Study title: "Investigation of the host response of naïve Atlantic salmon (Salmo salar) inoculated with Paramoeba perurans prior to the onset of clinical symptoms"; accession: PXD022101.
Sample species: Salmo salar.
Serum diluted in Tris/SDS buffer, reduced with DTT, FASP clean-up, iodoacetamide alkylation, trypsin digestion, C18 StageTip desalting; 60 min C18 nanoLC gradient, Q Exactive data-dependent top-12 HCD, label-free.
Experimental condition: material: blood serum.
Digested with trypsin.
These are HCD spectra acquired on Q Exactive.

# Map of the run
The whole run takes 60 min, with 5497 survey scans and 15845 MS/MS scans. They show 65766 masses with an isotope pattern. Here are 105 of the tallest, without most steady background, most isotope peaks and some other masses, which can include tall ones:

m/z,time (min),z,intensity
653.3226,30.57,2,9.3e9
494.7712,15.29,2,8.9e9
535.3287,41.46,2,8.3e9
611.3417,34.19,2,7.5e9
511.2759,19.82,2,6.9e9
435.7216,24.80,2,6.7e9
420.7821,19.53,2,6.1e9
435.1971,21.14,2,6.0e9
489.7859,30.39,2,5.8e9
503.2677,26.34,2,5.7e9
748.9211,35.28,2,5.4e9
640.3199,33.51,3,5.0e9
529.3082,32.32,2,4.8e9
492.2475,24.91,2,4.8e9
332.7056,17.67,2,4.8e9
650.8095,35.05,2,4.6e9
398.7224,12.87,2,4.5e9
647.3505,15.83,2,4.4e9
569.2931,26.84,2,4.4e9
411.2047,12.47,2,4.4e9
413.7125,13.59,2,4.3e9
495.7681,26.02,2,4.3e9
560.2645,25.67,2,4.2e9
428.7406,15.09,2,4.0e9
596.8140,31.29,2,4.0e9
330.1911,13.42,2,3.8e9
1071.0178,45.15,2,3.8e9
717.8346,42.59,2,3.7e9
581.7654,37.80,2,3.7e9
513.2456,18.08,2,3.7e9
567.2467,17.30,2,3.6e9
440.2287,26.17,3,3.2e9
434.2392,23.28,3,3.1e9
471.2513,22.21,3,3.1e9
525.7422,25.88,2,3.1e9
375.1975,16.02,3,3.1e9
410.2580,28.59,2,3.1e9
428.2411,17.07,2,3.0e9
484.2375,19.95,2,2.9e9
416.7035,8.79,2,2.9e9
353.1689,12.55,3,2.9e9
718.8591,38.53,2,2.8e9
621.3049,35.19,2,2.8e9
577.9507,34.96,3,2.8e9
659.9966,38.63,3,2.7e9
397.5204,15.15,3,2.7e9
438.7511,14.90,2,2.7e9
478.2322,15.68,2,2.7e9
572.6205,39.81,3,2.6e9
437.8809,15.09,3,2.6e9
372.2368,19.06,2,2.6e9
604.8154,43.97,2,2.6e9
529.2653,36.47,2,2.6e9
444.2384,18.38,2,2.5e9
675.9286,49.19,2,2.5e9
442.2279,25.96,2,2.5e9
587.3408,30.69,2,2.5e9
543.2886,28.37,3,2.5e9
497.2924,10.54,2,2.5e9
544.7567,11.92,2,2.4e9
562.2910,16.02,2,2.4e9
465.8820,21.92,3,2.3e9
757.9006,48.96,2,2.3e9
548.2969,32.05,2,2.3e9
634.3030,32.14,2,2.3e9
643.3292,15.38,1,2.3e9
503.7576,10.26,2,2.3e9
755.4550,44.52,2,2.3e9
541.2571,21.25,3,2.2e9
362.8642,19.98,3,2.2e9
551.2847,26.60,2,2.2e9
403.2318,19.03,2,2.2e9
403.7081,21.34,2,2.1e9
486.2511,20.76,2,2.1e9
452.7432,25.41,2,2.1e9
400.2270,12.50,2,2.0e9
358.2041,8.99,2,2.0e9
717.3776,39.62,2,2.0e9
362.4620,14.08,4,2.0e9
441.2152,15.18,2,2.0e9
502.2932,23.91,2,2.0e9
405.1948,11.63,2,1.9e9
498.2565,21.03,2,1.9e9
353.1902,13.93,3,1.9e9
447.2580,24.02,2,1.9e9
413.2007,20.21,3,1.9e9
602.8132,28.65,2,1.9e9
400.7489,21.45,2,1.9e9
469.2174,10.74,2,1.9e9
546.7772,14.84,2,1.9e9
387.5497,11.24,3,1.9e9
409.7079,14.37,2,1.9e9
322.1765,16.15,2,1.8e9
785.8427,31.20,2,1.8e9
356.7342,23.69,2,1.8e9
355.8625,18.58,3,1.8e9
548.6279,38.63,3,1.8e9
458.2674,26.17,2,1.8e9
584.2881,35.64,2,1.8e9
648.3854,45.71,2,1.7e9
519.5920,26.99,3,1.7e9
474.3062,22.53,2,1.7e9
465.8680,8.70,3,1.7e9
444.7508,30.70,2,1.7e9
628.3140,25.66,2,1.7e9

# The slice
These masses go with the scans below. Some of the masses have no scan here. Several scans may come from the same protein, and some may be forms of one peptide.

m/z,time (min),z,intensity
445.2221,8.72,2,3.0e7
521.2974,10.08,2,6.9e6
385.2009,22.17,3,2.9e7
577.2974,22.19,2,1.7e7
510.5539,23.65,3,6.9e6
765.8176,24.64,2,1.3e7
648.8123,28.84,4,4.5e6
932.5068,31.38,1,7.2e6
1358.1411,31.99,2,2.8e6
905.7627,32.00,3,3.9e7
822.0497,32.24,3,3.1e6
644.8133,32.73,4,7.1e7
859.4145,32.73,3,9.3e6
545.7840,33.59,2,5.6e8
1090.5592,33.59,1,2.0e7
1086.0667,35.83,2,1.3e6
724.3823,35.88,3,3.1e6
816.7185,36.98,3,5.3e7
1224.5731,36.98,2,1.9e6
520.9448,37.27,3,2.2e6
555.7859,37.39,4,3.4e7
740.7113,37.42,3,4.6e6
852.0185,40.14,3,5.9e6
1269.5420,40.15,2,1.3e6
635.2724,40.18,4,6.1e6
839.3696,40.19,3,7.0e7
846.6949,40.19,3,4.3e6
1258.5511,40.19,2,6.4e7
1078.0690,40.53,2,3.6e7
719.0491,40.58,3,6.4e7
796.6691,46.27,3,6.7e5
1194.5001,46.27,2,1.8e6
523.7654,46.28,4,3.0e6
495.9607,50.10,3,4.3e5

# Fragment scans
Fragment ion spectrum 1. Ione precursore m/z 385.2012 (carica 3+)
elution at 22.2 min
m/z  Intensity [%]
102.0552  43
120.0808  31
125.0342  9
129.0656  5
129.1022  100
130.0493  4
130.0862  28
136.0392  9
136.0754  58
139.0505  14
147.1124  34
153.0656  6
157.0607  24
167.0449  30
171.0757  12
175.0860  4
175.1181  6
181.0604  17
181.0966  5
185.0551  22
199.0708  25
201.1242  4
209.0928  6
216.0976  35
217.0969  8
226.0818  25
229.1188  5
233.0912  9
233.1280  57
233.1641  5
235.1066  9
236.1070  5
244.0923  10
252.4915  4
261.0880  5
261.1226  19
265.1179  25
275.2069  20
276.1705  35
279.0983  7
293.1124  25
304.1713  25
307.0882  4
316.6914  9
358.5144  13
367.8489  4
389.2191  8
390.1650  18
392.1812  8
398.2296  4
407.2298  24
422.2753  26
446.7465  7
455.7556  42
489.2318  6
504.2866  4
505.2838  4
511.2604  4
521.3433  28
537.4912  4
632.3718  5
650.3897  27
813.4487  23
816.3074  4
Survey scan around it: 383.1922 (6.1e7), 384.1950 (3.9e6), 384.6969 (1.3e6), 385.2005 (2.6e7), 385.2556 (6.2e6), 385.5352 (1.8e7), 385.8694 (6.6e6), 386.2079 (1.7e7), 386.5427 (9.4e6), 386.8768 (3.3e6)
Best hit: NEPYEVFKK, 99%
Protein: Alpha-2-macroglobulin (LOC106580921, A0A1S3NRT6)
Assignments: imm E = 102.06 | imm F = 120.08 | y1-H2O = 129.10 | y1-NH3 = 130.09 | imm Y = 136.08 | y1 = 147.11 | a2 = 216.10 | b2-H2O = 226.08 | b2 = 244.09 | y2 = 275.21 | y7^3+ = 304.17 | y5-H2O^2+ = 316.69 | internal EPY = 390.17 | internal YEV = 392.18 | y6^2+ = 407.23 | y3 = 422.28 | y7-H2O^2+ = 446.75 | y7^2+ = 455.76 | internal PYEV = 489.23 | y4 = 521.34 | y5-H2O = 632.37 | y5 = 650.39 | y6 = 813.45

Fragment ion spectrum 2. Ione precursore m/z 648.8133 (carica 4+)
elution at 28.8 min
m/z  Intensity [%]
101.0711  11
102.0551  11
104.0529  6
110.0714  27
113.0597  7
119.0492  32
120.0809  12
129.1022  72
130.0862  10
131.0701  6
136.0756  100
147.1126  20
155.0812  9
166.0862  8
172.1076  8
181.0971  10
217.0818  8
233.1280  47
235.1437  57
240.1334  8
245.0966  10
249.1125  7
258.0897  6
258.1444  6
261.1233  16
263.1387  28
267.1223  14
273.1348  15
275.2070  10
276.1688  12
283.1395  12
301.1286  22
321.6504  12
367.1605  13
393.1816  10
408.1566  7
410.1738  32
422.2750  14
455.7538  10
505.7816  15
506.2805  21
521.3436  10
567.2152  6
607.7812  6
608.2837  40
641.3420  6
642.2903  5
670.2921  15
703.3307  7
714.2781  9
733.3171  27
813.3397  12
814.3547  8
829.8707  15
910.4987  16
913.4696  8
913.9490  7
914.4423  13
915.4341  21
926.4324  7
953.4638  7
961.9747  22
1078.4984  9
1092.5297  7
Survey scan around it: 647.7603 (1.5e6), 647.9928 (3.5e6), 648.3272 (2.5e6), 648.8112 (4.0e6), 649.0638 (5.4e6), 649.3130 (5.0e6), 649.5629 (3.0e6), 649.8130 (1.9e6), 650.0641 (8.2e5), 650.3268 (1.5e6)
Compared with scan 1, the neutral mass is about 1438.64 Da heavier. The peaks in common include that scan's y1, y2, y3, y4 and y7^2+.
Best hit: YVM(ox)PYPGQTEEKNEPYEVFKK, 99%
Protein: Alpha-2-macroglobulin (LOC106580921, A0A1S3NRT6)
Assignments: imm Q = 101.07 | imm E = 102.06 | imm M = 104.05 | imm F = 120.08 | y1-H2O = 129.10 | y1-NH3 = 130.09 | imm Y = 136.08 | y1 = 147.11 | a2 = 235.14 | b2 = 263.14 | y2 = 275.21 | internal PGQ = 283.14 | internal M(ox)PY = 408.16 | b3 = 410.17 | y3 = 422.28 | y7^2+ = 455.75 | y4 = 521.34 | y10^2+ = 641.34 | a5 = 642.29 | b5 = 670.29 | y7 = 910.50 | y16-NH3^2+ = 953.46 | y16^2+ = 961.97

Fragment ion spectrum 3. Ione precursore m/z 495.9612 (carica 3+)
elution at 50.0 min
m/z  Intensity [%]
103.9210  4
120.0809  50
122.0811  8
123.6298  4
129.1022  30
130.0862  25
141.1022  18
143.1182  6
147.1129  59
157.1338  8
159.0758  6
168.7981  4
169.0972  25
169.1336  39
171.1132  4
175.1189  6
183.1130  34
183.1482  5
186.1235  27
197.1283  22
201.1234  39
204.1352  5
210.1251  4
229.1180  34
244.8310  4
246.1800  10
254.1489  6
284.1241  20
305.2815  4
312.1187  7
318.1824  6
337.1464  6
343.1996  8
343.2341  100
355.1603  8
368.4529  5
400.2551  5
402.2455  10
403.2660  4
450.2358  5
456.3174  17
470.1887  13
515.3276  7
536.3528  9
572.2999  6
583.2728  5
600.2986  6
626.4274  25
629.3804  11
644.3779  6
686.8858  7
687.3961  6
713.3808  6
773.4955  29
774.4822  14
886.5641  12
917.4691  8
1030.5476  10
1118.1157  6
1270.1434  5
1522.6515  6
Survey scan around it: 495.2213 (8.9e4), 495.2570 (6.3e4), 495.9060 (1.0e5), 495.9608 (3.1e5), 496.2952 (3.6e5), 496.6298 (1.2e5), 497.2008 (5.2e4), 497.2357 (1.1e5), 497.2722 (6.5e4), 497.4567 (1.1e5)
Best hit: LDADK(cam)IFGLLPVK, 75%; else none of these, 25%
Protein: Alpha-2-macroglobulin (LOC106580921, A0A1S3NRT6), if the peptide is right
Assignments: imm F = 120.08 | y1-H2O = 129.10 | y1-NH3 = 130.09 | internal GL-CO = 143.12 | y1 = 147.11 | internal PV-CO = 169.13 | internal GL = 171.11 | internal PV = 197.13 | a2 = 201.12 | b2 = 229.12 | y2 = 246.18 | internal IFG = 318.18 | y3 = 343.23 | b8-H2O^2+ = 450.24 | y4 = 456.32 | y9^2+ = 536.35 | a5 = 572.30 | b5-NH3 = 583.27 | b5 = 600.30 | y6 = 626.43 | y11^2+ = 629.38 | y12^2+ = 686.89 | b6 = 713.38 | y7 = 773.50 | y8 = 886.56 | b8 = 917.47 | b9 = 1030.55

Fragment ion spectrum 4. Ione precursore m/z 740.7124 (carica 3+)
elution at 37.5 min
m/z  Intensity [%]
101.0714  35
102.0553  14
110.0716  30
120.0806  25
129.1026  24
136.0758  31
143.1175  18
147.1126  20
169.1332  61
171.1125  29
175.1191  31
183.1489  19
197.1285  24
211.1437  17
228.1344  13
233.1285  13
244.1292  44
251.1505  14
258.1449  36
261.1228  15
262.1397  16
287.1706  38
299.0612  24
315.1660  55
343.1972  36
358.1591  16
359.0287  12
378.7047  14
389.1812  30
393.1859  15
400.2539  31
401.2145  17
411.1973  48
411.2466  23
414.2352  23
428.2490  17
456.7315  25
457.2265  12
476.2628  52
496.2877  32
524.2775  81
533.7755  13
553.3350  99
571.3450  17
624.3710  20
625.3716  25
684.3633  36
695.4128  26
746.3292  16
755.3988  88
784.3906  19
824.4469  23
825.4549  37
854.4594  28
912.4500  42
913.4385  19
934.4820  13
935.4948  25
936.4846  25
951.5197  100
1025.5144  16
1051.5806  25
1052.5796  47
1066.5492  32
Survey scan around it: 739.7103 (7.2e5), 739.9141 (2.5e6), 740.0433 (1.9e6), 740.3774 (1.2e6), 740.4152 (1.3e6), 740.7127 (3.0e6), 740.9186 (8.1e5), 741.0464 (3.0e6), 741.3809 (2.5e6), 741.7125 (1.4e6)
Best hit: ATTHIPYQLEDPVAC(cam)LHVR, 99%
Protein: Alpha-2-macroglobulin (LOC106580921, A0A1S3NRT6)
Assignments: imm Q = 101.07 | imm E = 102.06 | imm H = 110.07 | imm Y = 136.08 | y1 = 175.12 | internal LED = 358.16 | internal PYQ = 389.18 | b4-H2O = 393.19 | b4 = 411.20 | y3 = 411.25 | b8^2+ = 456.73 | y8^2+ = 476.26 | a5 = 496.29 | b5 = 524.28 | y9^2+ = 533.78 | y5 = 684.36 | internal PYQLED = 746.33 | y6 = 755.40 | b7 = 784.39 | y7 = 854.46 | b8 = 912.45 | y8-NH3 = 934.48 | y8 = 951.52 | y9 = 1066.55

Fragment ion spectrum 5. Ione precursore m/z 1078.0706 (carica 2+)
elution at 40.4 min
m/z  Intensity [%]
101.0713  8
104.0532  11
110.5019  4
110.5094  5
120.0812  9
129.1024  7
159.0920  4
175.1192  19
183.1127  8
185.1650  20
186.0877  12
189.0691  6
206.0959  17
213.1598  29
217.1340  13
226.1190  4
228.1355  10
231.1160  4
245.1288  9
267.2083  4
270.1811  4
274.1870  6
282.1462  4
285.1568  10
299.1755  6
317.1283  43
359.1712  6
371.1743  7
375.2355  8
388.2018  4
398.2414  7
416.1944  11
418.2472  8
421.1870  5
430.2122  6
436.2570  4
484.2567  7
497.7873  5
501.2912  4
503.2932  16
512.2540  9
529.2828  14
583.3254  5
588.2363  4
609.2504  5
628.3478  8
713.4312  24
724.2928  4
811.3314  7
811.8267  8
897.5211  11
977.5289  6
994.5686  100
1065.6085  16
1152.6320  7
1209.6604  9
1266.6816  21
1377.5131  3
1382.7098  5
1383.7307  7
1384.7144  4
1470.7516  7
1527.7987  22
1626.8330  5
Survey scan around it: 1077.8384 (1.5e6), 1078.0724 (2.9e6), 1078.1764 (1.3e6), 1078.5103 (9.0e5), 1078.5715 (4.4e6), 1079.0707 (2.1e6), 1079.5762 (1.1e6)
Best hit: LVMGQVGGFGGSAPPSPIQTVR, 99%
Protein: Alpha-2-macroglobulin (LOC106580921, A0A1S3NRT6)
Assignments: imm Q = 101.07 | imm M = 104.05 | imm F = 120.08 | y1 = 175.12 | a2 = 185.17 | internal GQ = 186.09 | internal MG = 189.07 | b2 = 213.16 | internal QV = 228.14 | internal VM = 231.12 | y2 = 274.19 | internal PPS = 282.15 | internal GQV = 285.16 | internal MGQ = 317.13 | y3 = 375.24 | internal VMGQ = 416.19 | y4 = 503.29 | b5-NH3 = 512.25 | b5 = 529.28 | b6 = 628.35 | y6 = 713.43 | y8 = 897.52 | y9-NH3 = 977.53 | y9 = 994.57 | y10 = 1065.61 | y11 = 1152.63 | y12 = 1209.66 | y13 = 1266.68 | y15 = 1470.75 | y16 = 1527.80

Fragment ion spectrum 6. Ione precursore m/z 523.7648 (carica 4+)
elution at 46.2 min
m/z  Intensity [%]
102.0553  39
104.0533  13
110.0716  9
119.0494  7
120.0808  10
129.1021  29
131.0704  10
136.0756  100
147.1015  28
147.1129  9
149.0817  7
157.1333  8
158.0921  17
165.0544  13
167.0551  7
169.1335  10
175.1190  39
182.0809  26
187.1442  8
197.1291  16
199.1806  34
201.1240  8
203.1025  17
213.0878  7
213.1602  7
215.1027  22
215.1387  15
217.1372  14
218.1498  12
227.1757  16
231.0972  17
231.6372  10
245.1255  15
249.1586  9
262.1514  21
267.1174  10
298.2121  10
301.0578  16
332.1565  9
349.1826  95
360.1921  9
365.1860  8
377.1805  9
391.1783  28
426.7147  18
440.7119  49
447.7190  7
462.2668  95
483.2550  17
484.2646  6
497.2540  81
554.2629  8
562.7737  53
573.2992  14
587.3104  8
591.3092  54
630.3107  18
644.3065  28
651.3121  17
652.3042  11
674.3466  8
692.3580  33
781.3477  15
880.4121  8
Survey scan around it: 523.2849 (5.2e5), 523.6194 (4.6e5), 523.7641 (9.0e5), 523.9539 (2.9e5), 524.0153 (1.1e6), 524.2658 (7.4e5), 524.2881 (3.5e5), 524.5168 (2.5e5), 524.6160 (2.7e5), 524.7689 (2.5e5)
Best hit: VDAKDDHVLMYLTELSSR, 99%
Protein: Alpha-2-macroglobulin (LOC106580921, A0A1S3NRT6)
Assignments: imm E = 102.06 | imm M = 104.05 | imm H = 110.07 | imm Y = 136.08 | y1-NH3 = 158.09 | y1 = 175.12 | internal LT-CO = 187.14 | internal LT-H2O = 197.13 | internal LS = 201.12 | internal TE-CO = 203.10 | internal TE-H2O = 213.09 | internal VL = 213.16 | b2 = 215.10 | internal LT = 215.14 | internal TE = 231.10 | y4^2+ = 231.64 | y2-NH3 = 245.13 | y2 = 262.15 | y3-NH3 = 332.16 | y3 = 349.18 | b7^2+ = 391.18 | b8^2+ = 440.71 | y4 = 462.27 | b9^2+ = 497.25 | b10-NH3^2+ = 554.26 | b10^2+ = 562.77 | y5-H2O = 573.30 | y5 = 591.31 | b11^2+ = 644.31 | y6-H2O = 674.35 | y6 = 692.36 | b7 = 781.35 | b8 = 880.41

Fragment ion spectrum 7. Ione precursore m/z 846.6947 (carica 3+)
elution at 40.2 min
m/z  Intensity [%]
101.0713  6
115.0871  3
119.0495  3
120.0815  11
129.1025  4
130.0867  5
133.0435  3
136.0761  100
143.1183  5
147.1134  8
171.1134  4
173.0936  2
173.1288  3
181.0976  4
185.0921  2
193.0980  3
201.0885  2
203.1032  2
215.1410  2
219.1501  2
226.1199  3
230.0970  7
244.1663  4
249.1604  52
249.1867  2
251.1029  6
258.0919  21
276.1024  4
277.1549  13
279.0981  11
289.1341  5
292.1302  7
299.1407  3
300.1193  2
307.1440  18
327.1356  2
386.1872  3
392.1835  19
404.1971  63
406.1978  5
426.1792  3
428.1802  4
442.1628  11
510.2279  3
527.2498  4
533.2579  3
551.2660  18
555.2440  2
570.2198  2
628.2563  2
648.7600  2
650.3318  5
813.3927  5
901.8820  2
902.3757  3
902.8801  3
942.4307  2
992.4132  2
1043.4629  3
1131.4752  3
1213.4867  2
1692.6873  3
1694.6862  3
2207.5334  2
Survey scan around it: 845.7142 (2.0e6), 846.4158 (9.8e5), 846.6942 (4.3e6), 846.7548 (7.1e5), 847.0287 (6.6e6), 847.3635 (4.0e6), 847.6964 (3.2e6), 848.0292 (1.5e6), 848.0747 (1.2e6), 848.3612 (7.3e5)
Best hit: IYDYYQPSDQAETEYVFPC(cam)K + a sodium ion in place of a proton (+21.982 Da) (site open), 90%
Protein: Alpha-2-macroglobulin (LOC106580921, A0A1S3NRT6)
Assignments: imm Q = 101.07 | imm F = 120.08 | y1-H2O = 129.10 | y1-NH3 = 130.09 | imm C(cam) = 133.04 | imm Y = 136.08 | y1 = 147.11 | internal AE-CO = 173.09 | internal PS = 185.09 | internal AE = 201.09 | internal QP = 226.12 | internal PC(cam)-CO = 230.10 | a2 = 249.16 | internal YD-CO = 251.10 | internal PC(cam) = 258.09 | b2 = 277.15 | internal YD = 279.10 | y2-H2O = 289.13 | internal YQ = 292.13 | internal YY-CO = 299.14 | y2 = 307.14 | internal YY = 327.14 | y3-H2O = 386.19 | b3 = 392.18 | y3 = 404.20 | internal YDY = 442.16 | a4 = 527.25 | y4-H2O = 533.26 | y4 = 551.27 | b4 = 555.24 | internal DYYQ = 570.22 | y5 = 650.33 | y6 = 813.39 | y15-H2O^2+ = 901.88 | y15-NH3^2+ = 902.38 | y15-NH3^2+ isotope = 902.88 | y7 = 942.43 | y16^2+ = 992.41 | y18^2+ = 1131.48

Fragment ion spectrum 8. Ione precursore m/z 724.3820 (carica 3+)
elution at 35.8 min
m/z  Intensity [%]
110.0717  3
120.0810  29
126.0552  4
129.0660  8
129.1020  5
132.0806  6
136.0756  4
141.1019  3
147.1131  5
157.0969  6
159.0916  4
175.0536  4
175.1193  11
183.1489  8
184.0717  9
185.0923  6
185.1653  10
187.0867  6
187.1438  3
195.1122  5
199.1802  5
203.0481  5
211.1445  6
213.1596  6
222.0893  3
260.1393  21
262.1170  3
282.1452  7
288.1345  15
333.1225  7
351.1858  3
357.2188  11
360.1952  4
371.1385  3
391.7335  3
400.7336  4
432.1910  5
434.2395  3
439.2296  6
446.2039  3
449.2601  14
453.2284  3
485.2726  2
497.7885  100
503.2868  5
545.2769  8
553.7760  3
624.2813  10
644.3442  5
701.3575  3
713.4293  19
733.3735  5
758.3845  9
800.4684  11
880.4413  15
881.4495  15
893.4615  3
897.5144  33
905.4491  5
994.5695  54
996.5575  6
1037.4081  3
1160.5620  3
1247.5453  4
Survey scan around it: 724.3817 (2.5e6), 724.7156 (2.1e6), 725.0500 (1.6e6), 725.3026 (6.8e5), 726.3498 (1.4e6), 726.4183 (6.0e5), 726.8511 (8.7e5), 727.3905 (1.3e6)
Against scan 5, the neutral mass is about 16.00 Da heavier. Shared peaks include scan 5's b2, y1, y4, y6, y8 and y9. Shifted by that mass: that scan's b5 to 545.28, b6 to 644.34.
Best hit: LVM(ox)GQVGGFGGSAPPSPIQTVR, 99%
Protein: Alpha-2-macroglobulin (LOC106580921, A0A1S3NRT6)
Assignments: imm F = 120.08 | internal VG-CO = 129.10 | internal VG = 157.10 | y1 = 175.12 | internal PI-CO = 183.15 | internal PS = 185.09 | a2 = 185.17 | internal PP = 195.11 | internal PI = 211.14 | b2 = 213.16 | internal GGF = 262.12 | internal PPS = 282.15 | internal M(ox)GQ = 333.12 | y6^2+ = 357.22 | b3 = 360.20 | y7-H2O^2+ = 391.73 | y7^2+ = 400.73 | internal VM(ox)GQ = 432.19 | y8^2+ = 449.26 | y9^2+ = 497.79 | y4 = 503.29 | b5 = 545.28 | b6 = 644.34 | b7 = 701.36 | y6 = 713.43 | b8 = 758.38 | y7 = 800.47 | y8 = 897.51 | b9 = 905.45 | y9 = 994.57

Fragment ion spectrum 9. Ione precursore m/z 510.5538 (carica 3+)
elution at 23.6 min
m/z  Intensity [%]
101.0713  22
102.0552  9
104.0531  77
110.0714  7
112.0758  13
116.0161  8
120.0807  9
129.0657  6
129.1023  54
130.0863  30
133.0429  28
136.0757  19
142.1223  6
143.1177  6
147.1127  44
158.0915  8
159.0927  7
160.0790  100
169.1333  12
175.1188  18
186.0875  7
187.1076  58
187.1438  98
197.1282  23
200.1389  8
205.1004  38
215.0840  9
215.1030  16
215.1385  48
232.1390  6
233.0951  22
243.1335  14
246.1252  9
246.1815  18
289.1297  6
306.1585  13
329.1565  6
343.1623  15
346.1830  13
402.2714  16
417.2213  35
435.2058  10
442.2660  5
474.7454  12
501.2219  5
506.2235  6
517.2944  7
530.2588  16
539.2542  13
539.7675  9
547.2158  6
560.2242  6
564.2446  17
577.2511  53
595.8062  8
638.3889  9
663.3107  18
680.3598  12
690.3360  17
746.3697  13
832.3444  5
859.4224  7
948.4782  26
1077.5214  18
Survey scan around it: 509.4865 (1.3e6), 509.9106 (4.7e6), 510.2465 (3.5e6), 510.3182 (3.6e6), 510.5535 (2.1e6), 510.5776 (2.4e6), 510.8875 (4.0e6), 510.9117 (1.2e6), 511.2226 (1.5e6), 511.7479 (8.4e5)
Best hit: DVQYSSC(cam)LC(cam)ANGR, 99%
Protein: Alpha-2-macroglobulin (LOC106580921, A0A1S3NRT6)
Assignments: imm Q = 101.07 | imm C(cam) = 133.04 | imm Y = 136.08 | y1-NH3 = 158.09 | y1 = 175.12 | a2 = 187.11 | b2 = 215.10 | y2 = 232.14 | y5^2+ = 289.13 | y3-NH3 = 329.16 | b3 = 343.16 | y3 = 346.18 | y4 = 417.22 | b4 = 506.22 | y5-NH3 = 560.22 | y5 = 577.25 | y6 = 690.34

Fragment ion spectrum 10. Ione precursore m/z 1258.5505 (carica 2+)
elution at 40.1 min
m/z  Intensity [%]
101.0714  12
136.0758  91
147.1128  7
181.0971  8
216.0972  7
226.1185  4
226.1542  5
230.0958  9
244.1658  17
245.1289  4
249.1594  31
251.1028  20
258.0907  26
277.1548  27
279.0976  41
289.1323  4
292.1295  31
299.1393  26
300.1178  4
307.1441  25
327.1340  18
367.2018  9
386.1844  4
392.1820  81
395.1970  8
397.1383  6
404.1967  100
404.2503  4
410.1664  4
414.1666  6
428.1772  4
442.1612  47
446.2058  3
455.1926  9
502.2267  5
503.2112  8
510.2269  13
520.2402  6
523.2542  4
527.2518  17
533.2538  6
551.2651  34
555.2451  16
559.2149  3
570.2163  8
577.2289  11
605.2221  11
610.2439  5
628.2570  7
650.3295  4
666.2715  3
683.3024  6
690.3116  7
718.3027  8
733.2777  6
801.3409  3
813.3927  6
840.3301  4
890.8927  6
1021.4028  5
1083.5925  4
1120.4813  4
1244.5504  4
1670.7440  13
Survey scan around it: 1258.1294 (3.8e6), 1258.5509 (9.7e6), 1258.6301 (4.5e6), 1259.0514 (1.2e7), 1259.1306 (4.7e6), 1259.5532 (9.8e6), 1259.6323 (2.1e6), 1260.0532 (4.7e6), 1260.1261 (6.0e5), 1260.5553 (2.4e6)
Compared with scan 7, this peptide measures about 21.98 Da lighter. Recurring here: scan 7's b3, b4, y1, y2, y3, y4, y5 and y6. Shifted by that mass, divided by the ion's charge: scan 7's y18^2+ to 1120.48.
Best hit: IYDYYQPSDQAETEYVFPC(cam)K, 99%
Protein: Alpha-2-macroglobulin (LOC106580921, A0A1S3NRT6)
Assignments: imm Q = 101.07 | imm Y = 136.08 | y1 = 147.11 | internal QP = 226.12 | internal PC(cam)-CO = 230.10 | internal FP = 245.13 | a2 = 249.16 | internal YD-CO = 251.10 | internal PC(cam) = 258.09 | b2 = 277.15 | internal YD = 279.10 | y2-H2O = 289.13 | internal YQ = 292.13 | internal YY-CO = 299.14 | internal PSD = 300.12 | y2 = 307.14 | internal YY = 327.13 | y3-H2O = 386.18 | b3 = 392.18 | y3 = 404.20 | internal QPSD = 428.18 | internal YDY = 442.16 | internal YYQ = 455.19 | a4 = 527.25 | y4-H2O = 533.25 | y4 = 551.27 | b4 = 555.25 | internal DYYQ = 570.22 | internal YDYY = 605.22 | internal PSDQAE = 628.26 | y5 = 650.33 | a5 = 690.31 | b5 = 718.30 | y6 = 813.39 | y15-H2O^2+ = 890.89 | y18^2+ = 1120.48 | y14 = 1670.74

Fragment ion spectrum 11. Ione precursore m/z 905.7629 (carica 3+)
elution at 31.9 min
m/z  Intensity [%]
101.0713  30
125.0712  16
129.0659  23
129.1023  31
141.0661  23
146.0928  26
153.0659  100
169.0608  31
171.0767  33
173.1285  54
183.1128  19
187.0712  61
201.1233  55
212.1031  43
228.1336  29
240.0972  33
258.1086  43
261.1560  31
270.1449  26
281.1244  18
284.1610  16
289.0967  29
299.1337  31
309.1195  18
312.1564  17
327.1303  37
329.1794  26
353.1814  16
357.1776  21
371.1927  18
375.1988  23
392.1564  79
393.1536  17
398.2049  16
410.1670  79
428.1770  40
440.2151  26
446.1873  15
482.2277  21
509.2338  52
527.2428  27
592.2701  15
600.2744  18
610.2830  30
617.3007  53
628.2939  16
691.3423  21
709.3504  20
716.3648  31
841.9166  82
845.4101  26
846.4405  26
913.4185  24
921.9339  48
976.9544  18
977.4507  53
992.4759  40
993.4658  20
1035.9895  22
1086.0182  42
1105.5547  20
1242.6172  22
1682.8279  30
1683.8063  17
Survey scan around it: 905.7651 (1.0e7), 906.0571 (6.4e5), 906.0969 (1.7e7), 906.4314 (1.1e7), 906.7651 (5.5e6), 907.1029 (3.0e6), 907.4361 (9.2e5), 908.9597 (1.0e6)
Best hit: EGASTVTVQC(cam)PSGAQHLFEVNQNNK, 99%
Protein: Alpha-2-macroglobulin (LOC106580921, A0A1S3NRT6)
Assignments: imm Q = 101.07 | internal GA = 129.07 | y1-H2O = 129.10 | b2-H2O = 169.06 | internal TV-CO = 173.13 | internal TV-H2O = 183.11 | b2 = 187.07 | internal TV = 201.12 | internal VQ = 228.13 | b3-H2O = 240.10 | b3 = 258.11 | y2 = 261.16 | internal QC(cam) = 289.10 | b4-H2O = 327.13 | internal TVQ = 329.18 | y3 = 375.20 | b5-H2O = 428.18 | b5 = 446.19 | b6-H2O = 527.24 | y5-NH3 = 600.27 | y5 = 617.30 | b7-H2O = 628.29 | y6 = 716.36 | y15^2+ = 841.92 | y7 = 845.41 | y16-NH3^2+ = 913.42 | y16^2+ = 921.93 | y17-H2O^2+ = 976.95 | y17-NH3^2+ = 977.45 | y8 = 992.48 | y19^2+ = 1086.02 | y9 = 1105.55 | y10 = 1242.62 | y15 = 1682.83

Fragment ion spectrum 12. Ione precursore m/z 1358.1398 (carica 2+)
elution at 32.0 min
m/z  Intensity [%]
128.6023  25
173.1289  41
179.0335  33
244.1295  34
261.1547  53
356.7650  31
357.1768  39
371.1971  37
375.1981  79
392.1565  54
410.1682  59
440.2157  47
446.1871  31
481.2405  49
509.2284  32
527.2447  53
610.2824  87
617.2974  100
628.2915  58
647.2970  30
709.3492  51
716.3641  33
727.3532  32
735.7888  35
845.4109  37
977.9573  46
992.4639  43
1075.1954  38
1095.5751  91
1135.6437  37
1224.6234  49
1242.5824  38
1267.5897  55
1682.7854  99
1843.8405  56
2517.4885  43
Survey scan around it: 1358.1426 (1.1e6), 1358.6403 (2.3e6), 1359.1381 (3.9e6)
The same neutral mass as scan 11, in a different charge state and at about the same time. The peaks in common include scan 11's b5, y2, y3, y5, y6, y7 and y8.
Best hit: EGASTVTVQC(cam)PSGAQHLFEVNQNNK, 90%
Protein: Alpha-2-macroglobulin (LOC106580921, A0A1S3NRT6)
Assignments: y2-NH3 = 244.13 | y2 = 261.15 | y3 = 375.20 | b5 = 446.19 | b6-H2O = 527.24 | y5 = 617.30 | b7-H2O = 628.29 | y6 = 716.36 | b8-H2O = 727.35 | y7 = 845.41 | y8 = 992.46 | y10-H2O = 1224.62

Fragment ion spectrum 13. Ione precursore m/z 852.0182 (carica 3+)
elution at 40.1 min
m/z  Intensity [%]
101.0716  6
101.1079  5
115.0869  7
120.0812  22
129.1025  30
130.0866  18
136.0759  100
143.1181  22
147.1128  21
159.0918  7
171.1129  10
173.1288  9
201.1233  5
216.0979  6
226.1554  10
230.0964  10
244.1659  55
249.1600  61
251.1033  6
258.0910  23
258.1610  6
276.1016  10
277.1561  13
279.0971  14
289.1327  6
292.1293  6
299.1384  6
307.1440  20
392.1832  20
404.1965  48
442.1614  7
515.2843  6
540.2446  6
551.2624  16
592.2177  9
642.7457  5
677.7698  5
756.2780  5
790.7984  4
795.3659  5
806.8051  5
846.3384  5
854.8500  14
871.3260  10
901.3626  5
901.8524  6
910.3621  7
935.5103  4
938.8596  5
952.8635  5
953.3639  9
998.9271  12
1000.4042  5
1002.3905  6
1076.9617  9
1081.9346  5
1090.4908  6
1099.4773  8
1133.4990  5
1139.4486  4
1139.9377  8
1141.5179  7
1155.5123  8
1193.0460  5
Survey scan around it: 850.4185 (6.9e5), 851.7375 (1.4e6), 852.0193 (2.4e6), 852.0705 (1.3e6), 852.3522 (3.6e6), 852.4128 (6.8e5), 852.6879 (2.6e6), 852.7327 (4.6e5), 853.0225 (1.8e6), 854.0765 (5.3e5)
Best hit: IYDYYQPSDQAETEYVFPC(cam)K with a calcium ion in place of two protons (+37.947 Da) (unlocalised), 40%; else none of these, 60%
Protein: Alpha-2-macroglobulin (LOC106580921, A0A1S3NRT6), if the peptide is right
Assignments: imm Q = 101.07 | imm K = 101.11 | imm F = 120.08 | y1-H2O = 129.10 | y1-NH3 = 130.09 | imm Y = 136.08 | y1 = 147.11 | internal PC(cam)-CO = 230.10 | a2 = 249.16 | internal YD-CO = 251.10 | internal PC(cam) = 258.09 | b2 = 277.16 | internal YD = 279.10 | y2-H2O = 289.13 | internal YQ = 292.13 | y2 = 307.14 | b3 = 392.18 | y3 = 404.20 | internal YDY = 442.16 | y4 = 551.26 | prec-NH3^3+ = 846.34 | y14^2+ = 854.85 | y15-NH3^2+ = 910.36 | y16^2+ = 1000.40 | y17^2+ = 1081.93 | y18^2+ = 1139.45 | y9-NH3 = 1155.51

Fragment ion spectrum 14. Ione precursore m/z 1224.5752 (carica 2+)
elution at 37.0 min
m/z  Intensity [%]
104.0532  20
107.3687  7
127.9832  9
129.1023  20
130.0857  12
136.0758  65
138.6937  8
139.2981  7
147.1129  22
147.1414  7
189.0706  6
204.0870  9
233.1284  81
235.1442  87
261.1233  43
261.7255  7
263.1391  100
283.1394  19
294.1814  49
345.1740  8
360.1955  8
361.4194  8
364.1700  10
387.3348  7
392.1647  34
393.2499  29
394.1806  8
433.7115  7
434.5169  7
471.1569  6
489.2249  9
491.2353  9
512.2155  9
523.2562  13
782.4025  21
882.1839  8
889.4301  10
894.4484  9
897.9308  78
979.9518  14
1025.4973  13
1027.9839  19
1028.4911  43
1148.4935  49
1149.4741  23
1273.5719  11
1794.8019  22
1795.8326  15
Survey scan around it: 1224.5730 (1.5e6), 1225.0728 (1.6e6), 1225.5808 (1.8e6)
Best hit: YVMPYPGQTEEKNEPYEVFK, 90%
Protein: Alpha-2-macroglobulin (LOC106580921, A0A1S3NRT6)
Assignments: imm M = 104.05 | y1-H2O = 129.10 | y1-NH3 = 130.09 | imm Y = 136.08 | y1 = 147.11 | internal PY-CO = 233.13 | a2 = 235.14 | internal PY = 261.12 | b2 = 263.14 | internal PGQ = 283.14 | y2 = 294.18 | internal MPY = 392.16 | y3 = 393.25 | b3 = 394.18 | b4 = 491.24 | y6 = 782.40 | y15^2+ = 897.93 | y8 = 1025.50 | y17^2+ = 1027.98 | y17^2+ isotope = 1028.49

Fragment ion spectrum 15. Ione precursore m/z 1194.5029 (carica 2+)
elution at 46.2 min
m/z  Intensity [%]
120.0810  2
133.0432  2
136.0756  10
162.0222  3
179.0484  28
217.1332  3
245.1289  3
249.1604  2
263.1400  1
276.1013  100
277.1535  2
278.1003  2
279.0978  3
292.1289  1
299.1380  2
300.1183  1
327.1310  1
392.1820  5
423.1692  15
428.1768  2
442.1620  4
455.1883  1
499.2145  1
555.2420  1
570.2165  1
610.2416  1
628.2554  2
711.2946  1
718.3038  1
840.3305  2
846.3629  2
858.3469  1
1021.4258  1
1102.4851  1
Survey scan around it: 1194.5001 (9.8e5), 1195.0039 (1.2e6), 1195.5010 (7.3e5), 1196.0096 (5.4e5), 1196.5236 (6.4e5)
Compared with scan 10, the neutral mass is about 128.10 Da lighter. The peaks in common include scan 10's b2, b3, b4 and b5. Shifted by that mass: scan 10's y2 to 179.05 (y1 here), y3 to 276.10 (y2 here), y4 to 423.17 (y3 here).
Best hit: IYDYYQPSDQAETEYVFPC(cam), 90%
Protein: Alpha-2-macroglobulin (LOC106580921, A0A1S3NRT6)
Assignments: imm F = 120.08 | imm C(cam) = 133.04 | imm Y = 136.08 | y1 = 179.05 | internal FP-CO = 217.13 | internal FP = 245.13 | a2 = 249.16 | internal YV = 263.14 | y2 = 276.10 | b2 = 277.15 | internal YD = 279.10 | internal YQ = 292.13 | internal YY-CO = 299.14 | internal PSD = 300.12 | internal YY = 327.13 | b3 = 392.18 | y3 = 423.17 | internal QPSD = 428.18 | internal YDY = 442.16 | internal YYQ = 455.19 | internal PSDQA = 499.21 | b4 = 555.24 | internal DYYQ = 570.22 | internal PSDQAE = 628.26 | b5 = 718.30 | b6 = 846.36

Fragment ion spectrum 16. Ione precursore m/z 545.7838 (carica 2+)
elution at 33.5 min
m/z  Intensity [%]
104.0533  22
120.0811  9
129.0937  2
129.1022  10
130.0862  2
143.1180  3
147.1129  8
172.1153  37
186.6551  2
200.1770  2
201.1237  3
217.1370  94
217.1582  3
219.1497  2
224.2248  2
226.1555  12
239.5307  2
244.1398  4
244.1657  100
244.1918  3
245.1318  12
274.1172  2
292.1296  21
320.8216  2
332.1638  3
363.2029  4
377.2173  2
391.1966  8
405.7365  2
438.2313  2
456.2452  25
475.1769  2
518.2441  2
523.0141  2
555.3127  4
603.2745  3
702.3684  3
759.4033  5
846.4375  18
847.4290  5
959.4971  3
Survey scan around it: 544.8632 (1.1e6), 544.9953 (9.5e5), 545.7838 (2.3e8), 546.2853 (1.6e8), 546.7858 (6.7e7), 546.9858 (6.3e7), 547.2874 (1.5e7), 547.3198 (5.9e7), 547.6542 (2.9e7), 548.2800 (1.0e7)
Best hit: MLSGFVPDPK, 99%
Protein: Alpha-2-macroglobulin (LOC106580921, A0A1S3NRT6)
Assignments: imm M = 104.05 | imm F = 120.08 | y1-H2O = 129.10 | y1-NH3 = 130.09 | y1 = 147.11 | internal LS = 201.12 | a2 = 217.14 | y2-H2O = 226.16 | y2 = 244.17 | b2 = 245.13 | internal SGF-H2O = 274.12 | internal SGF = 292.13 | b3 = 332.16 | internal SGFV = 391.20 | y4-H2O = 438.23 | y4 = 456.25 | b5-H2O = 518.24 | y5 = 555.31 | y7 = 759.40 | y8 = 846.44

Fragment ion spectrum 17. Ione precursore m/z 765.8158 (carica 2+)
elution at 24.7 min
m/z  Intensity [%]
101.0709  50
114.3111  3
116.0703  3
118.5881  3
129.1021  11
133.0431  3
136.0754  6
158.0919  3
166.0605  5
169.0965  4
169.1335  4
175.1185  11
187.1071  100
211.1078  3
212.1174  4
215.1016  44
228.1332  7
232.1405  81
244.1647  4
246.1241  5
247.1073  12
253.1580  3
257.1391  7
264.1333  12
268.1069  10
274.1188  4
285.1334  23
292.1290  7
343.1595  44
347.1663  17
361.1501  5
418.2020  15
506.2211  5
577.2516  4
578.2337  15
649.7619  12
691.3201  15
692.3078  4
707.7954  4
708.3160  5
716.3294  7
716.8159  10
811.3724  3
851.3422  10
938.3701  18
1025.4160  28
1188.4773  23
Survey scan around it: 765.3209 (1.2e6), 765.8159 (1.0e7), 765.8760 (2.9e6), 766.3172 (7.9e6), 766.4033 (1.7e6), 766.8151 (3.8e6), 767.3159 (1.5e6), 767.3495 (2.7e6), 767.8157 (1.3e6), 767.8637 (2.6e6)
Relative to scan 9, this peptide measures about 0.98 Da heavier. The peaks in common include scan 9's b2, b3, b4, y1 and y2. Shifted by that mass: scan 9's y3 to 347.17, y4 to 418.20, y5 to 578.23, y6 to 691.32.
Best hit: DVQYSSC(cam)LC(cam)AN(deam)GR, 99%
Protein: Alpha-2-macroglobulin (LOC106580921, A0A1S3NRT6)
Assignments: imm Q = 101.07 | imm C(cam) = 133.04 | imm Y = 136.08 | y1-NH3 = 158.09 | y1 = 175.12 | a2 = 187.11 | b2 = 215.10 | internal VQ = 228.13 | y2 = 232.14 | internal C(cam)L-CO = 246.12 | internal QY-CO = 264.13 | internal C(cam)L = 274.12 | internal QY = 292.13 | b3 = 343.16 | y3 = 347.17 | internal SC(cam)L = 361.15 | y4 = 418.20 | b4 = 506.22 | y5 = 578.23 | y11-H2O^2+ = 649.76 | y6 = 691.32 | y12^2+ = 708.32 | y7 = 851.34 | y8 = 938.37 | y9 = 1025.42 | y10 = 1188.48

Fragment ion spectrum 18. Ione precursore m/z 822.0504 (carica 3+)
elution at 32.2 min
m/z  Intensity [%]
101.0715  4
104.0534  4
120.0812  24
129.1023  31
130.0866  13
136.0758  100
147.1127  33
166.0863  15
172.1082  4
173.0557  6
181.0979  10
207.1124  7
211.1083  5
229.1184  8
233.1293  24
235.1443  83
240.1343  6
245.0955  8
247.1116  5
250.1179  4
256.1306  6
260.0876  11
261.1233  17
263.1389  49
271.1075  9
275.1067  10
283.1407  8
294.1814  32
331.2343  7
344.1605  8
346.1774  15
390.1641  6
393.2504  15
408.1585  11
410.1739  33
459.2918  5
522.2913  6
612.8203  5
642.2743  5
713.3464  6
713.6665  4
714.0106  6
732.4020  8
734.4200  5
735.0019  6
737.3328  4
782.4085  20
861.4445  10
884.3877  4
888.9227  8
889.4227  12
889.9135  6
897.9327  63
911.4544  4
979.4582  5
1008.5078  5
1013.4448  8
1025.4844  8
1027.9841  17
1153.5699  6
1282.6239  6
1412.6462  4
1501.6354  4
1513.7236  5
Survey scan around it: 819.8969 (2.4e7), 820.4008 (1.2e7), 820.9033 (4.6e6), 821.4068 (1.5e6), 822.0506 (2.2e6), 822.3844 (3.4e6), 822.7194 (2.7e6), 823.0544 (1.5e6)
Compared with scan 14, the neutral mass is about 15.99 Da heavier. Shared peaks include that scan's b2, y1, y2, y3, y6, y8, y15^2+ and y17^2+. Shifted by that mass: scan 14's b3 to 410.17.
Best hit: YVM(ox)PYPGQTEEKNEPYEVFK, 99%
Protein: Alpha-2-macroglobulin (LOC106580921, A0A1S3NRT6)
Assignments: imm Q = 101.07 | imm M = 104.05 | imm F = 120.08 | y1-H2O = 129.10 | y1-NH3 = 130.09 | imm Y = 136.08 | y1 = 147.11 | internal EV-H2O = 211.11 | internal EV = 229.12 | internal PY-CO = 233.13 | a2 = 235.14 | internal M(ox)P = 245.10 | internal VM(ox) = 247.11 | internal PY = 261.12 | b2 = 263.14 | internal PGQ = 283.14 | y2 = 294.18 | internal VM(ox)P = 344.16 | b3-CH4SO = 346.18 | internal EPY = 390.16 | y3 = 393.25 | internal M(ox)PY = 408.16 | b3 = 410.17 | y4 = 522.29 | internal PGQTEE = 642.27 | y6 = 782.41 | y15-H2O^2+ = 888.92 | y15-NH3^2+ = 889.42 | y15^2+ = 897.93 | y7 = 911.45 | y16^2+ = 979.46 | y8 = 1025.48 | y17^2+ = 1027.98 | y9 = 1153.57 | y10 = 1282.62

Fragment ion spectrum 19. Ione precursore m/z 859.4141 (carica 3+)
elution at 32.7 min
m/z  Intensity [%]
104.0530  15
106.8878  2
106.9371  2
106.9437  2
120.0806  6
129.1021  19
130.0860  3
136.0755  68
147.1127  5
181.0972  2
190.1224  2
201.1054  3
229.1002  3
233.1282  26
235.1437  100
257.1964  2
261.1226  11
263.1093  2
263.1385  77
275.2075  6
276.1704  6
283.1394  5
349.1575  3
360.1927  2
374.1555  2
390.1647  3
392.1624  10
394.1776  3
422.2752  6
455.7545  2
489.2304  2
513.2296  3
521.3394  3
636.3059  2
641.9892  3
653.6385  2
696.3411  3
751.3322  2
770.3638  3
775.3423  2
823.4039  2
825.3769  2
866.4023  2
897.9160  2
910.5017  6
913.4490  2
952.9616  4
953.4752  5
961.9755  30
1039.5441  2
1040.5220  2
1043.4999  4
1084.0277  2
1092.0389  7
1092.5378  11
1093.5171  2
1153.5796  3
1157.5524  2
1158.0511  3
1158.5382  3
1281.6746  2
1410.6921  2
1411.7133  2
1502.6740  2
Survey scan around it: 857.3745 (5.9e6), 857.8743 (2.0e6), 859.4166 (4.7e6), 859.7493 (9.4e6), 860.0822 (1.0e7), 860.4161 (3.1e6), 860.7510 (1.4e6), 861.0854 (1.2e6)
Against scan 2, this peptide measures about 16.00 Da lighter. The peaks in common include scan 2's b2, y1, y2, y3, y4, y7, y7^2+ and y16^2+. Moved by the same mass: that scan's b3 to 394.18.
Best hit: YVMPYPGQTEEKNEPYEVFKK, 99%
Protein: Alpha-2-macroglobulin (LOC106580921, A0A1S3NRT6)
Assignments: imm M = 104.05 | imm F = 120.08 | y1-H2O = 129.10 | y1-NH3 = 130.09 | imm Y = 136.08 | y1 = 147.11 | internal MP-CO = 201.11 | internal MP = 229.10 | internal PY-CO = 233.13 | a2 = 235.14 | y2-H2O = 257.20 | internal PY = 261.12 | b2 = 263.14 | y2 = 275.21 | internal FK = 276.17 | internal PGQ = 283.14 | internal EPY = 390.16 | internal MPY = 392.16 | b3 = 394.18 | y3 = 422.28 | y7^2+ = 455.75 | internal PYEV = 489.23 | internal PGQTE = 513.23 | y4 = 521.34 | internal PYEVF = 636.31 | y7 = 910.50 | y15^2+ = 913.45 | y16-H2O^2+ = 952.96 | y16^2+ = 961.98 | y8 = 1039.54 | y17^2+ = 1043.50 | y18^2+ = 1092.04 | y18^2+ isotope = 1092.54 | y9 = 1153.58 | y19^2+ = 1157.55 | y19^2+ isotope = 1158.05 | y10 = 1281.67

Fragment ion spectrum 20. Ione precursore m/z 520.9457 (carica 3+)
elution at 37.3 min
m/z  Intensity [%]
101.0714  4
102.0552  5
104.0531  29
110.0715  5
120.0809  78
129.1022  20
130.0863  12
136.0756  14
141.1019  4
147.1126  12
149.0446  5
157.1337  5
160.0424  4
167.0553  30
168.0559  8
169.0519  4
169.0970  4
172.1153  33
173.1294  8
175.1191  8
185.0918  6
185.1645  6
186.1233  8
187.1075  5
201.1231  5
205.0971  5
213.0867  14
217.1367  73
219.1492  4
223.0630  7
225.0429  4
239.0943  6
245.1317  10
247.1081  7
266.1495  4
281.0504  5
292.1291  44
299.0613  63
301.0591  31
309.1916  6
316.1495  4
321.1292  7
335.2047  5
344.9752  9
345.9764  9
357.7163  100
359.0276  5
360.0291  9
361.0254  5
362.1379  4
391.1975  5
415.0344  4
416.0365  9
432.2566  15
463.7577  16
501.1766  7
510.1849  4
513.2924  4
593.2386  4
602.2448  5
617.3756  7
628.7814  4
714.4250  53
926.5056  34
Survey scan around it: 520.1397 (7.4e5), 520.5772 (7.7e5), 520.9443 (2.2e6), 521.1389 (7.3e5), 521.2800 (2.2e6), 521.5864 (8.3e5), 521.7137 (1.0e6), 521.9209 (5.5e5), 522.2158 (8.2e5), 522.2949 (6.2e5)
Relative to scan 16, this peptide measures about 470.26 Da heavier. The peaks in common include scan 16's b2. Moved by the same mass: scan 16's y1 to 617.38 (y5 here), y2 to 714.43 (y6 here), y4 to 926.51 (y8 here).
Best hit: MLSGFVPDPK(cam)SLGR, 90%
Protein: Alpha-2-macroglobulin (LOC106580921, A0A1S3NRT6)
Assignments: imm M = 104.05 | imm F = 120.08 | internal LS-CO = 173.13 | y1 = 175.12 | internal PD-CO = 185.09 | internal LS = 201.12 | internal GF = 205.10 | internal PD = 213.09 | a2 = 217.14 | b2 = 245.13 | internal SGF = 292.13 | y5^2+ = 309.19 | y6^2+ = 357.72 | internal SGFV = 391.20 | y4 = 432.26 | y8^2+ = 463.76 | y9^2+ = 513.29 | y5 = 617.38 | y6 = 714.43 | y8 = 926.51

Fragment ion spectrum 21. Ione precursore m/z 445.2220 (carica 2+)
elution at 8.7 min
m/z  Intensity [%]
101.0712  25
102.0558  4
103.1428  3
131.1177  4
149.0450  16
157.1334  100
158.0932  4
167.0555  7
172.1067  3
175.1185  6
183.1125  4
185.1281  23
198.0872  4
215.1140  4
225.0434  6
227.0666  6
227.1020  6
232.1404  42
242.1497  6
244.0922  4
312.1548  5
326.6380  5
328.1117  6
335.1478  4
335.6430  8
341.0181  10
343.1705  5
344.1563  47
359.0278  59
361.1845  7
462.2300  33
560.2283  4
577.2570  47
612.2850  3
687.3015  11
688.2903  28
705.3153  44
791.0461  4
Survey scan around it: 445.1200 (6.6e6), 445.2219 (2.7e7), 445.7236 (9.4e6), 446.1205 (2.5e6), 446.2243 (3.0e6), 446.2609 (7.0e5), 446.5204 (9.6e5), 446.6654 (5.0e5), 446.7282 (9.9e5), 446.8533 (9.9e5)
Best hit: ALQDTEGR, 99%
Protein: Alpha-2-macroglobulin (LOC106580921, A0A1S3NRT6)
Assignments: imm Q = 101.07 | imm E = 102.06 | a2 = 157.13 | y1-NH3 = 158.09 | y1 = 175.12 | b2 = 185.13 | y2-NH3 = 215.11 | y2 = 232.14 | internal LQ = 242.15 | internal QD = 244.09 | y3-H2O = 343.17 | y3-NH3 = 344.16 | y3 = 361.18 | y4 = 462.23 | y5-NH3 = 560.23 | y5 = 577.26 | y6-H2O = 687.30 | y6-NH3 = 688.29 | y6 = 705.32

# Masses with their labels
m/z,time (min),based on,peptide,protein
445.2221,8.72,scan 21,ALQDTEGR,Alpha-2-macroglobulin (A0A1S3NRT6)
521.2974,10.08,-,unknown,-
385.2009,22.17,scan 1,NEPYEVFKK,Alpha-2-macroglobulin (A0A1S3NRT6)
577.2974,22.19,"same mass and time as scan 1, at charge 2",NEPYEVFKK,Alpha-2-macroglobulin (A0A1S3NRT6)
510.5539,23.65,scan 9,DVQYSSC(cam)LC(cam)ANGR,Alpha-2-macroglobulin (A0A1S3NRT6)
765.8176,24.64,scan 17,DVQYSSC(cam)LC(cam)AN(deam)GR,Alpha-2-macroglobulin (A0A1S3NRT6)
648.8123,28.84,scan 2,YVM(ox)PYPGQTEEKNEPYEVFKK,Alpha-2-macroglobulin (A0A1S3NRT6)
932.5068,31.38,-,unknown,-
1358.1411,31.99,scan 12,EGASTVTVQC(cam)PSGAQHLFEVNQNNK,Alpha-2-macroglobulin (A0A1S3NRT6)
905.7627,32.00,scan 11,EGASTVTVQC(cam)PSGAQHLFEVNQNNK,Alpha-2-macroglobulin (A0A1S3NRT6)
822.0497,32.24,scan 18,YVM(ox)PYPGQTEEKNEPYEVFK,Alpha-2-macroglobulin (A0A1S3NRT6)
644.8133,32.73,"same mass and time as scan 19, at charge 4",YVMPYPGQTEEKNEPYEVFKK,Alpha-2-macroglobulin (A0A1S3NRT6)
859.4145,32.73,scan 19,YVMPYPGQTEEKNEPYEVFKK,Alpha-2-macroglobulin (A0A1S3NRT6)
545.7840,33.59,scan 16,MLSGFVPDPK,Alpha-2-macroglobulin (A0A1S3NRT6)
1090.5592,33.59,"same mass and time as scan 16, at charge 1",MLSGFVPDPK,Alpha-2-macroglobulin (A0A1S3NRT6)
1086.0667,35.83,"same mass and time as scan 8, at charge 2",LVM(ox)GQVGGFGGSAPPSPIQTVR,Alpha-2-macroglobulin (A0A1S3NRT6)
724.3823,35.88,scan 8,LVM(ox)GQVGGFGGSAPPSPIQTVR,Alpha-2-macroglobulin (A0A1S3NRT6)
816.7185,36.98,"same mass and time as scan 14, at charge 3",YVMPYPGQTEEKNEPYEVFK,Alpha-2-macroglobulin (A0A1S3NRT6)
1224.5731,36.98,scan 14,YVMPYPGQTEEKNEPYEVFK,Alpha-2-macroglobulin (A0A1S3NRT6)
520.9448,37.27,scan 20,MLSGFVPDPK(cam)SLGR,Alpha-2-macroglobulin (A0A1S3NRT6)
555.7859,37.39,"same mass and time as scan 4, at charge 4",ATTHIPYQLEDPVAC(cam)LHVR,Alpha-2-macroglobulin (A0A1S3NRT6)
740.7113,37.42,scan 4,ATTHIPYQLEDPVAC(cam)LHVR,Alpha-2-macroglobulin (A0A1S3NRT6)
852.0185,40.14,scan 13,"IYDYYQPSDQAETEYVFPC(cam)K, carrying a calcium ion in place of two protons (+37.947 Da) at an undetermined site (only a guess)","Alpha-2-macroglobulin (A0A1S3NRT6), if the peptide is right"
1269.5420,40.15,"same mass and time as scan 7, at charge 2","IYDYYQPSDQAETEYVFPC(cam)K and a sodium ion in place of a proton (+21.982 Da), position not fixed by the fragments",Alpha-2-macroglobulin (A0A1S3NRT6)
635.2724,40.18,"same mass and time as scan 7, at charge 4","IYDYYQPSDQAETEYVFPC(cam)K and a sodium ion in place of a proton (+21.982 Da), position not fixed by the fragments",Alpha-2-macroglobulin (A0A1S3NRT6)
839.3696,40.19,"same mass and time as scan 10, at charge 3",IYDYYQPSDQAETEYVFPC(cam)K,Alpha-2-macroglobulin (A0A1S3NRT6)
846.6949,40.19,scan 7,IYDYYQPSDQAETEYVFPC(cam)K with a sodium ion in place of a proton (+21.982 Da) (unlocalised),Alpha-2-macroglobulin (A0A1S3NRT6)
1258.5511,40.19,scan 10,IYDYYQPSDQAETEYVFPC(cam)K,Alpha-2-macroglobulin (A0A1S3NRT6)
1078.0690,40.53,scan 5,LVMGQVGGFGGSAPPSPIQTVR,Alpha-2-macroglobulin (A0A1S3NRT6)
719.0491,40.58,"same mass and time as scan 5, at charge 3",LVMGQVGGFGGSAPPSPIQTVR,Alpha-2-macroglobulin (A0A1S3NRT6)
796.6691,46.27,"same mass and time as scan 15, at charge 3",IYDYYQPSDQAETEYVFPC(cam),Alpha-2-macroglobulin (A0A1S3NRT6)
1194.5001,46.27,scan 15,IYDYYQPSDQAETEYVFPC(cam),Alpha-2-macroglobulin (A0A1S3NRT6)
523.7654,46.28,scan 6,VDAKDDHVLMYLTELSSR,Alpha-2-macroglobulin (A0A1S3NRT6)
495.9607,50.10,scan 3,LDADK(cam)IFGLLPVK (uncertain),"Alpha-2-macroglobulin (A0A1S3NRT6), if the peptide is right"

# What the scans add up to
- Scans 1, 2, 4, 5, 6, 7, 8, 9, 10, 11, 12, 14, 15, 16, 17, 18, 19, 20 and 21: 13 peptides of Alpha-2-macroglobulin (LOC106580921, A0A1S3NRT6). These scans cover residues 642-660, 664-684, 727-748, 856-868, 1266-1290, 1297-1304, 1377-1390, 1400-1417 and 1442-1461 of its 1461 residues. Scans 3 and 13 may belong here too.